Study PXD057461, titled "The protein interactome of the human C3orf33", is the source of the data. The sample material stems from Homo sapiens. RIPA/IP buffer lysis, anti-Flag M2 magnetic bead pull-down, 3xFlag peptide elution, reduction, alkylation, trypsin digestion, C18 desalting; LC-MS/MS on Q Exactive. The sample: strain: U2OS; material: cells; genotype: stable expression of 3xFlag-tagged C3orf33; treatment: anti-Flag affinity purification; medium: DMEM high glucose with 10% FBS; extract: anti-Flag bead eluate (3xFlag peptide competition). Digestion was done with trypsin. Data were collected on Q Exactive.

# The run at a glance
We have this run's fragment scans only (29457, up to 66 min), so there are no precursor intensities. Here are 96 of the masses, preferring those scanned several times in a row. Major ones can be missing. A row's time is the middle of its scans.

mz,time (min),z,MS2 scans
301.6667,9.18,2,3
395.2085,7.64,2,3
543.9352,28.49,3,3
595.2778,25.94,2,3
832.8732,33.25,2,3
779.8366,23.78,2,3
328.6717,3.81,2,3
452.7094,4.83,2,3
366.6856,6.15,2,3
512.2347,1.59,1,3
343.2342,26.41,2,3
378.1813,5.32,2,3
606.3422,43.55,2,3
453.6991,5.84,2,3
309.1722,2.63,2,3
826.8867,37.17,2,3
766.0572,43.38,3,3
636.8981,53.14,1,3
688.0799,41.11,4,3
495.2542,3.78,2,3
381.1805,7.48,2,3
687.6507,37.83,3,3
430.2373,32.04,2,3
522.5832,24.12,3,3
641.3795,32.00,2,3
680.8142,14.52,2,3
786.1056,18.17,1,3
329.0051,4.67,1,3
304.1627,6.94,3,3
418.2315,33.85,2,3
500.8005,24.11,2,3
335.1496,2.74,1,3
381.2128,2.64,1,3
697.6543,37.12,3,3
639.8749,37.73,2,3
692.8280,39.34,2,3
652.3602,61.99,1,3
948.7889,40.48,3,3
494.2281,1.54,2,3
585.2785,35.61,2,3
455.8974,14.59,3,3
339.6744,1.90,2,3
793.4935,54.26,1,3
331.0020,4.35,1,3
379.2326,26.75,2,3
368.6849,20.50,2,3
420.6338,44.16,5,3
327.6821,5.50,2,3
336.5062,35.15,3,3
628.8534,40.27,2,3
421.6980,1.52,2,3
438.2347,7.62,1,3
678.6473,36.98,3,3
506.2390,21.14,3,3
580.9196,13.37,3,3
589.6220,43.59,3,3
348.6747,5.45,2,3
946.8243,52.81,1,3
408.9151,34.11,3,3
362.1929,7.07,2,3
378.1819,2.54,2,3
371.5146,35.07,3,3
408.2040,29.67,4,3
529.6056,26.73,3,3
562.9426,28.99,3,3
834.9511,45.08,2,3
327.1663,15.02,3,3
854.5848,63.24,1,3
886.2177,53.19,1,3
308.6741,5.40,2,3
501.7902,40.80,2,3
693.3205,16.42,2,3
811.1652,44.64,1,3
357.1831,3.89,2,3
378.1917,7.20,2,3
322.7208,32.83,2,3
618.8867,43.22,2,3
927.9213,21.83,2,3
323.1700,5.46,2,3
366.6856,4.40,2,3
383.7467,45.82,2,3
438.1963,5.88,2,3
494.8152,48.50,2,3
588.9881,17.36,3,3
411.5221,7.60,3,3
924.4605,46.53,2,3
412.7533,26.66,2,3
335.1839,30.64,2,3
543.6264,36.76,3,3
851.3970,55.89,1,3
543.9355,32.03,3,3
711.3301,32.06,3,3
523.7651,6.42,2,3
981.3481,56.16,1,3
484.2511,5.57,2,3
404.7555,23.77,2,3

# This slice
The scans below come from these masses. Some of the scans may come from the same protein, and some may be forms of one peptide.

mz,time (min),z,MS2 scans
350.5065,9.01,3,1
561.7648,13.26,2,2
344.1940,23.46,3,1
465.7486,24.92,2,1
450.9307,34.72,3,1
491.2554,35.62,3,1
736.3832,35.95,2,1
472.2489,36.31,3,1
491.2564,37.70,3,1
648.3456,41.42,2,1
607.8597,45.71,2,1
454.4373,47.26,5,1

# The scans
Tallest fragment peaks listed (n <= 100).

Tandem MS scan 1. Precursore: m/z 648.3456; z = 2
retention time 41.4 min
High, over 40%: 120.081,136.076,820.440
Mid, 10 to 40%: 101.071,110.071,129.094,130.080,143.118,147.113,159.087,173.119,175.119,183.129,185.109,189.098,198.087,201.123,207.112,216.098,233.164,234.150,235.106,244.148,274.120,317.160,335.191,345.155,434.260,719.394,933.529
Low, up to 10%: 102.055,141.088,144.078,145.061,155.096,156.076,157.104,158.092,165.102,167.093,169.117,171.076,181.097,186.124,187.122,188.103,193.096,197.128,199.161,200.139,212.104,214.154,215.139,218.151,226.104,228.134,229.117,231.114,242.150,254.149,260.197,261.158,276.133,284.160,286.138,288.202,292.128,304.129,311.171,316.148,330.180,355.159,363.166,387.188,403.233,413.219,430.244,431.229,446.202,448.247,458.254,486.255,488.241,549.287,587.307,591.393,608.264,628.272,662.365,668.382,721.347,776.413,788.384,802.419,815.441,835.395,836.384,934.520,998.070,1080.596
Candidates:
- AGSFITGIDVTSK (firm)
Assigned peaks: a2 at 101.071; immonium F at 120.081; y1 at 147.113; a3 at 188.103; b3-H2O at 198.087; b3 at 216.098; internal GSF-H2O at 274.120; internal GID at 286.138; internal GSF at 292.128; internal DVT at 316.148; y3 at 335.191; b4-H2O at 345.155; b4 at 363.166; internal TGID at 387.188; y4 at 434.260; y9-H2O++ at 458.254; y5 at 549.287; y6 at 662.365; y7 at 719.394; y8 at 820.440; y9 at 933.529; y10 at 1080.596

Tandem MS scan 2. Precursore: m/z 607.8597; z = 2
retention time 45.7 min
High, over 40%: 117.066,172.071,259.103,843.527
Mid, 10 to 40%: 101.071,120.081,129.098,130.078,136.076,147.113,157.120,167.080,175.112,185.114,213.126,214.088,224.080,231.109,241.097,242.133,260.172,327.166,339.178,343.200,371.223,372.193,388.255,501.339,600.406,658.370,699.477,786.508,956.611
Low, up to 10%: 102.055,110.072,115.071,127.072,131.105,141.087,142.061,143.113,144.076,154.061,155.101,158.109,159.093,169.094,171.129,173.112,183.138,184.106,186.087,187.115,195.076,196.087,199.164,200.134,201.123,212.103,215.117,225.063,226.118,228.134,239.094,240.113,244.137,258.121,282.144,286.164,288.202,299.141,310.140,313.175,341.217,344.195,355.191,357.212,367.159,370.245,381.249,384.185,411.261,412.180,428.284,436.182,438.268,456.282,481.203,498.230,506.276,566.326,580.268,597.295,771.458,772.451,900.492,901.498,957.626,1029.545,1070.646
Candidates:
- (cam)-SNLGSVVLQLK (good)
Assigned peaks: immonium Q at 101.071; a1 at 117.066; y1 at 147.113; a2 at 231.109; b2 at 259.103; internal VLQ at 341.217; internal GSVV at 343.200; a3 at 344.195; internal LGSV at 357.212; y3-H2O at 370.245; y3 at 388.255; b4-NH3 at 412.180; b5-H2O at 498.230; y4 at 501.339; b6-H2O at 597.295; y5 at 600.406; y6 at 699.477; y7 at 786.508; y8 at 843.527; y9 at 956.611; y10 at 1070.646

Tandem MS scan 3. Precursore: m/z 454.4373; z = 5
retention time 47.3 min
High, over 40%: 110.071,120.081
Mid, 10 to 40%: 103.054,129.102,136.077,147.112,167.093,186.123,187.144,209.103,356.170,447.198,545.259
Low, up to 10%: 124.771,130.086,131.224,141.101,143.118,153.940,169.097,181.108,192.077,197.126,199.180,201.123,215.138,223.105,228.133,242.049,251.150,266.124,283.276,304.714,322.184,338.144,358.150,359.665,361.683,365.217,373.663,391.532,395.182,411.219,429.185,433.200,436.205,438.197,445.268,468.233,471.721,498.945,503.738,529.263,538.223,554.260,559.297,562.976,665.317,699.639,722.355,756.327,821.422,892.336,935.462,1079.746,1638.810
Candidates:
- FAHIDGDHLTLLNVYH(cam)AFK (good)
Assigned peaks: immonium H at 110.071; immonium F at 120.081; y1-H2O at 129.102; y1-NH3 at 130.086; immonium Y at 136.077; y1 at 147.112; internal AH-CO at 181.108; internal LT-CO at 187.144; internal LT-H2O at 197.126; internal AH at 209.103; internal LT at 215.138; internal LN at 228.133; internal HI at 251.150; internal H(cam)A at 266.124; internal AHI at 322.184; b3 at 356.170; internal YH(cam) at 358.150; y5++ at 361.683; y3 at 365.217; y6++ at 411.219; internal YH(cam)A at 429.185; b8-H2O++ at 438.197; b8++ at 447.198; y7++ at 468.233; b9++ at 503.738; b10-H2O++ at 545.259; b10++ at 554.260; y4 at 559.297; y5 at 722.355; b7 at 756.327; y6 at 821.422; y7 at 935.462

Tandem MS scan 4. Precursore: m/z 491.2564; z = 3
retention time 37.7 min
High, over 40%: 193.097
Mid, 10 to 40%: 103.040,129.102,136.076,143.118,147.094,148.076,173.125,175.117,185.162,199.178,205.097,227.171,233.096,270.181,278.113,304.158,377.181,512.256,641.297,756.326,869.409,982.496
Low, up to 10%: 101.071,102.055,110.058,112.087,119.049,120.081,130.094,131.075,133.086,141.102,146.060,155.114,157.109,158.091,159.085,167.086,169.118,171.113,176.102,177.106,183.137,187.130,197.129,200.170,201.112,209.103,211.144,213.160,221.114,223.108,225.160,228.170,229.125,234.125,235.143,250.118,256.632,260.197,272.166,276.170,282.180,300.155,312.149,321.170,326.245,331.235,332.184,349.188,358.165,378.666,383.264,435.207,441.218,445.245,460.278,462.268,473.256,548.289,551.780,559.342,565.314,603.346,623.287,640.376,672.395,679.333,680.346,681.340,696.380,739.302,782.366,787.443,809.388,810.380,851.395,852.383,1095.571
Candidates:
- (cam)-YGVIILDEAHER (fair)
Assigned peaks: immonium E at 102.055; immonium R-NH3 at 112.087; immonium Y at 136.076; y1-H2O at 157.109; y1-NH3 at 158.091; y1 at 175.117; a1 at 193.097; internal AH at 209.103; internal VI at 213.160; y3++ at 221.114; a2 at 250.118; y4++ at 256.632; internal GVI at 270.181; b2 at 278.113; y2 at 304.158; y5-H2O++ at 312.149; internal VII at 326.245; a3 at 349.188; b3 at 377.181; y6++ at 378.666; internal GVII at 383.264; y7++ at 435.207; y3 at 441.218; y4 at 512.256; y9++ at 548.289; b5 at 603.346; y5-H2O at 623.287; y5 at 641.297; y6-NH3 at 739.302; y6 at 756.326; y7-H2O at 851.395; y7-NH3 at 852.383; y7 at 869.409; y8 at 982.496; y9 at 1095.571

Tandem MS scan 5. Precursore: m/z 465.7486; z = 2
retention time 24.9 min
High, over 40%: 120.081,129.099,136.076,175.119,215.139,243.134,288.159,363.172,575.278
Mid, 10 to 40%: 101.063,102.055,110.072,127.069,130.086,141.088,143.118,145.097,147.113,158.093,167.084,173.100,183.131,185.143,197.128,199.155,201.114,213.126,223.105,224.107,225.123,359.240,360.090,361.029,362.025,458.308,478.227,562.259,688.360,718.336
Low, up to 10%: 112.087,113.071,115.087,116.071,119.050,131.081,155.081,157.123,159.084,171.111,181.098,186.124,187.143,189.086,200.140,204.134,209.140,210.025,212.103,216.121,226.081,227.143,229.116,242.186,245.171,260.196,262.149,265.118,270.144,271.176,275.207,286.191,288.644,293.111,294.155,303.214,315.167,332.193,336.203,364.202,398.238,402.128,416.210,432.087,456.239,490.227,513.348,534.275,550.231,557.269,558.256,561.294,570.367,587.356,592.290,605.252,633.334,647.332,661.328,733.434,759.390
Candidates:
- ELIPDTSR (fair)
Assigned peaks: a1 at 102.055; immonium R-NH3 at 112.087; y1-NH3 at 158.093; y1 at 175.119; a2 at 215.139; b2-H2O at 225.123; b2 at 243.134; y2 at 262.149; y4 at 478.227; y5-H2O at 557.269; y5-NH3 at 558.256; y5 at 575.278; y6 at 688.360

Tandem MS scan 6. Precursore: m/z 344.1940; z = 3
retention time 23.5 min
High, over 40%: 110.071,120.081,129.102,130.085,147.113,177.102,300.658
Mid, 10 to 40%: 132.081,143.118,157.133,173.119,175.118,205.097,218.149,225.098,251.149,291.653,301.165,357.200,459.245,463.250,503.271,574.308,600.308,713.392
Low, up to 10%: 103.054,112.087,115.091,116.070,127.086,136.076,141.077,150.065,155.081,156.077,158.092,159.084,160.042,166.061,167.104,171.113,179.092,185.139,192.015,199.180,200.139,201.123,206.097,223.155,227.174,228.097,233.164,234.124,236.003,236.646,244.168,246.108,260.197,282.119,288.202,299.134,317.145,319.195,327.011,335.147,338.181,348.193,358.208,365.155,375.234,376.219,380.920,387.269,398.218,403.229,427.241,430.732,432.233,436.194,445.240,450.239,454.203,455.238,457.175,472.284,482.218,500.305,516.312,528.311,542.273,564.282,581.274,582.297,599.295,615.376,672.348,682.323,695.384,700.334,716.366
Candidates:
- LGFLHSGTAK (firm)
Assigned peaks: immonium H at 110.071; immonium F at 120.081; y1-H2O at 129.102; y1-NH3 at 130.085; a2 at 143.118; y1 at 147.113; b2 at 171.113; internal GF-CO at 177.102; y2-H2O at 200.139; y2-NH3 at 201.123; internal GF at 205.097; y2 at 218.149; internal LH-CO at 223.155; internal HS at 225.098; internal SGT-H2O at 228.097; internal SGT at 246.108; internal LH at 251.149; internal HSG at 282.119; y6-H2O++ at 291.653; y6++ at 300.658; internal SGTA at 317.145; y3 at 319.195; internal LHS at 338.181; y7-H2O++ at 348.193; y7++ at 357.200; y4-H2O at 358.208; y4 at 376.219; internal FLH at 398.218; y8++ at 430.732; y5-H2O at 445.240; y9-H2O++ at 450.239; internal GFLH at 455.238; y9++ at 459.245; y5 at 463.250; y6-H2O at 582.297; y6 at 600.308; y7-H2O at 695.384; y7 at 713.392

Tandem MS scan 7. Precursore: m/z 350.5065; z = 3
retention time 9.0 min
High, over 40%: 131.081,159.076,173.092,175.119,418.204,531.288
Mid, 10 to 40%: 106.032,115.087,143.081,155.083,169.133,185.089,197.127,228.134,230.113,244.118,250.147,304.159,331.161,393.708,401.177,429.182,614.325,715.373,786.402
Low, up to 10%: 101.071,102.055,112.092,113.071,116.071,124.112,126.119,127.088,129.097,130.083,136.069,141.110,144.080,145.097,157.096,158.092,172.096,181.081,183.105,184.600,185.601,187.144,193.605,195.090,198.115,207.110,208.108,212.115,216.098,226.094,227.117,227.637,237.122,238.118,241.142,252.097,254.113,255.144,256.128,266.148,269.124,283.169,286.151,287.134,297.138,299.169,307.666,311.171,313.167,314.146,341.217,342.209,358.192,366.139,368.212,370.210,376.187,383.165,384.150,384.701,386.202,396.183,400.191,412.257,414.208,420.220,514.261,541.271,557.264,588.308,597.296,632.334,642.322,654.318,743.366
Candidates:
- QTGMTLNER (firm)
Assigned peaks: a1 at 101.071; immonium E at 102.055; y1-NH3 at 158.092; y1 at 175.119; b2 at 230.113; y4++ at 266.148; b3-H2O at 269.124; y2-H2O at 286.151; b3 at 287.134; y2 at 304.159; y5-H2O++ at 307.666; y3-H2O at 400.191; y3-NH3 at 401.177; y3 at 418.204; y4-NH3 at 514.261; y4 at 531.288; y5-H2O at 614.325; y5 at 632.334

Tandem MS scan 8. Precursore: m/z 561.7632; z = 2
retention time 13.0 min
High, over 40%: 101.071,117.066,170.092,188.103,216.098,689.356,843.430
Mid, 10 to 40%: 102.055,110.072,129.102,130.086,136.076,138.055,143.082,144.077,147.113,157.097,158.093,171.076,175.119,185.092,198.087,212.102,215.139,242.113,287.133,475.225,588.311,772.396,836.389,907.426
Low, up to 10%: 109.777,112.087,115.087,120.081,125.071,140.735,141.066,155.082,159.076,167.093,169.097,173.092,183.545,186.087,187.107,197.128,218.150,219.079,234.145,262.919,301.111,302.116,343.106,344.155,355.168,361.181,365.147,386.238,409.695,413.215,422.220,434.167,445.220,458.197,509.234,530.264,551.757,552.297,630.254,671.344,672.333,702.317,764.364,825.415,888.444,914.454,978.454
Candidates:
- QTGM(ox)TLNE(cam)R (good)
Assigned peaks: a1 at 101.071; immonium R-NH3 at 112.087; y1-NH3 at 158.093; y1 at 175.119; b2-H2O at 212.102; b3 at 287.133; y2-NH3 at 344.155; y2 at 361.181; y6-H2O++ at 409.695; b4 at 434.167; y3-NH3 at 458.197; y3 at 475.225; y4 at 588.311; y5-H2O at 671.344; y5-NH3 at 672.333; y5 at 689.356; y6-CH4SO at 772.396; y6 at 836.389

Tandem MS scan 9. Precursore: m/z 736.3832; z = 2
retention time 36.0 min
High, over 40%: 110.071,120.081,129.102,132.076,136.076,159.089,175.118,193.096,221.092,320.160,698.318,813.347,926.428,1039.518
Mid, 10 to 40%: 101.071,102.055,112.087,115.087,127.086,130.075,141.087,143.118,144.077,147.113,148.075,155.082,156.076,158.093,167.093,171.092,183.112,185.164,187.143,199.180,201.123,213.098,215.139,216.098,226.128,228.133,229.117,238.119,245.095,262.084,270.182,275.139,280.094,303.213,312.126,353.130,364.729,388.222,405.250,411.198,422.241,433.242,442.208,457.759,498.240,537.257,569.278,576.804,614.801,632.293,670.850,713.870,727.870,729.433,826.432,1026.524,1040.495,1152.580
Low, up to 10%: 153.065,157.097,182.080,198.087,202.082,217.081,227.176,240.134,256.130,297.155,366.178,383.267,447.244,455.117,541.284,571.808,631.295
Candidates:
- YGVIILDEAH(cam)ER (tentative)
- YGVIILDEAHE(cam)R (speculative)
Assigned peaks for the first candidate: immonium E at 102.055; immonium H at 110.071; immonium R-NH3 at 112.087; immonium Y at 136.076; y1-NH3 at 158.093; y1 at 175.118; a2 at 193.096; b2 at 221.092; internal GVI at 270.182; b3 at 320.160; internal GVII at 383.267; a4 at 405.250; b4 at 433.242; y3 at 498.240; y4 at 569.278; y9++ at 576.804; y5 at 698.318; precursor-NH3++ at 727.870; y6 at 813.347; y7 at 926.428; y8 at 1039.518

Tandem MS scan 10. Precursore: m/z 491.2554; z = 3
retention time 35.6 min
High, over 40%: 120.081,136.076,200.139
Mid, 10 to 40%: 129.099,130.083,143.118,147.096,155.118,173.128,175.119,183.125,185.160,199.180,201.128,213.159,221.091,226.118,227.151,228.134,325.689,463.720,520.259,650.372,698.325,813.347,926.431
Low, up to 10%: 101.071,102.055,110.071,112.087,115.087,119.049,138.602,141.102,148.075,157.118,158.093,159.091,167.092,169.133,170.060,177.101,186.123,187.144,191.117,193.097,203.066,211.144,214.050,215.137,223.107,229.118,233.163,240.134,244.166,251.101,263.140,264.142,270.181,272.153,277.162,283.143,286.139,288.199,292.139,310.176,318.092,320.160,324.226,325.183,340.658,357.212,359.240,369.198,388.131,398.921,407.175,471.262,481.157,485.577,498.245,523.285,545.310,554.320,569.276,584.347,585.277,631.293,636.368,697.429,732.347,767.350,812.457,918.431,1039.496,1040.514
Candidates:
- YGVIILDEAH(cam)ER (fair)
- YGVIILDEAHE(cam)R (speculative)
Assigned peaks for the first candidate: immonium E at 102.055; immonium H at 110.071; immonium R-NH3 at 112.087; immonium Y at 136.076; y1-NH3 at 158.093; y1 at 175.119; a2 at 193.097; b2 at 221.091; internal GVI at 270.181; b3 at 320.160; y5-H2O++ at 340.658; y6++ at 407.175; y7++ at 463.720; precursor-NH3+++ at 485.577; y3 at 498.245; y8++ at 520.259; y4 at 569.276; y5 at 698.325; y6 at 813.347; y7 at 926.431; y8 at 1039.496

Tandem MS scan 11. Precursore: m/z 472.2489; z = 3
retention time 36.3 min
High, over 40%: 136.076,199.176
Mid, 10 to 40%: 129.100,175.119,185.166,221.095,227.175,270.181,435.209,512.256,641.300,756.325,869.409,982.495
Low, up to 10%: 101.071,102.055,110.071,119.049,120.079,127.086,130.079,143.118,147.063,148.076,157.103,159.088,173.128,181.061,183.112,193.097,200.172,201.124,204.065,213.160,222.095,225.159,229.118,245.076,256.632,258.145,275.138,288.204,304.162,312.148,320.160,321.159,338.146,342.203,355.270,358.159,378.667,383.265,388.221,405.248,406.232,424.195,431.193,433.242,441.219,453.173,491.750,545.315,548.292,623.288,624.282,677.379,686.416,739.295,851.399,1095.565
Candidates:
- YGVIILDEAHER (firm)
Assigned peaks: immonium E at 102.055; immonium H at 110.071; immonium Y at 136.076; y1 at 175.119; internal VI-CO at 185.166; a2 at 193.097; internal LD-CO at 201.124; internal VI at 213.160; b2 at 221.095; internal II at 227.175; internal LD at 229.118; internal DE at 245.076; y4++ at 256.632; internal GVI at 270.181; y2 at 304.162; y5-H2O++ at 312.148; b3 at 320.160; internal EAH at 338.146; internal ILD at 342.203; internal LDE at 358.159; y6++ at 378.667; internal GVII at 383.265; a4 at 405.248; y3-NH3 at 424.195; b4 at 433.242; y7++ at 435.209; y3 at 441.219; internal DEAH at 453.173; y8++ at 491.750; y4 at 512.256; y9++ at 548.292; y5-H2O at 623.288; y5 at 641.300; y6-NH3 at 739.295; y6 at 756.325; y7-H2O at 851.399; y7 at 869.409; y8 at 982.495

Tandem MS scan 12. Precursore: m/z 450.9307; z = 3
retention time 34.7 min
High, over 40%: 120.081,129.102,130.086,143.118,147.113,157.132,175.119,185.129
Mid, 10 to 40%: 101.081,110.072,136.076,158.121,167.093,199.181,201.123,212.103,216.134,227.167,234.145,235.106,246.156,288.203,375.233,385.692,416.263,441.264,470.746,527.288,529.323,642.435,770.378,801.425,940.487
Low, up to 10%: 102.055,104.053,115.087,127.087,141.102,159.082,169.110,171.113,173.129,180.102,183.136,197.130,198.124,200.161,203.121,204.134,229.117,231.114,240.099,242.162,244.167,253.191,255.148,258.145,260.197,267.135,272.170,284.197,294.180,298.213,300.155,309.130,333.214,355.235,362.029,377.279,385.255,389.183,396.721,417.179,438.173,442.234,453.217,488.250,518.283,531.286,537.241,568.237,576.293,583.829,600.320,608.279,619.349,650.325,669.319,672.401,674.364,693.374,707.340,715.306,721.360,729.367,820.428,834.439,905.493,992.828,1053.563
Candidates:
- LAILGIH(cam)NEVSK (fair)
Assigned peaks: immonium E at 102.055; immonium H at 110.072; y1-H2O at 129.102; y1-NH3 at 130.086; y1 at 147.113; a2 at 157.132; b2 at 185.129; y2-H2O at 216.134; y2 at 234.145; internal ILG at 284.197; b3 at 298.213; y3 at 333.214; internal AILG at 355.235; y6++ at 385.692; internal H(cam)NE at 438.173; y7++ at 442.234; y8++ at 470.746; y9-H2O++ at 518.283; y9++ at 527.288; internal H(cam)NEV at 537.241; y5 at 576.293; y10++ at 583.829; y11++ at 619.349; y6 at 770.378; y8 at 940.487; y9 at 1053.563

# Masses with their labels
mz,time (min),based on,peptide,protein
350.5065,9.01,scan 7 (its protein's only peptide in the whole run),QTGMTLNER,FYTTD1 (rests on one peptide)
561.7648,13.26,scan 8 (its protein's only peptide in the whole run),QTGM(ox)TLNE(cam)R,FYTTD1 (rests on one peptide)
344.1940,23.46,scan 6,LGFLHSGTAK,TP53
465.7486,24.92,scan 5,ELIPDTSR (uncertain),"NCBP3, if the peptide is right"
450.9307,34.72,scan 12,LAILGIH(cam)NEVSK (uncertain),"ACTN1, if the peptide is right"
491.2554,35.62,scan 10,YGVIILDEAH(cam)ER (uncertain),"DHX15, if the peptide is right"
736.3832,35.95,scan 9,YGVIILDEAH(cam)ER (uncertain),"DHX15, if the peptide is right"
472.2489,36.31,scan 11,YGVIILDEAHER,DHX15
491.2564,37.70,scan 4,(cam)-YGVIILDEAHER (uncertain),"DHX15, if the peptide is right"
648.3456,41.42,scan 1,AGSFITGIDVTSK,NCBP3
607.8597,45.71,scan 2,(cam)-SNLGSVVLQLK,DHX15
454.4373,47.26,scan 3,FAHIDGDHLTLLNVYH(cam)AFK,DHX15

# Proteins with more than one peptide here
- Scans 2, 3 and 11: 3 peptides of ATP-dependent RNA helicase DHX15 (DHX15, O43143). These scans cover residues 254-265, 505-515 and 617-635 of its 795 residues. Scans 4, 9 and 10 may belong here too.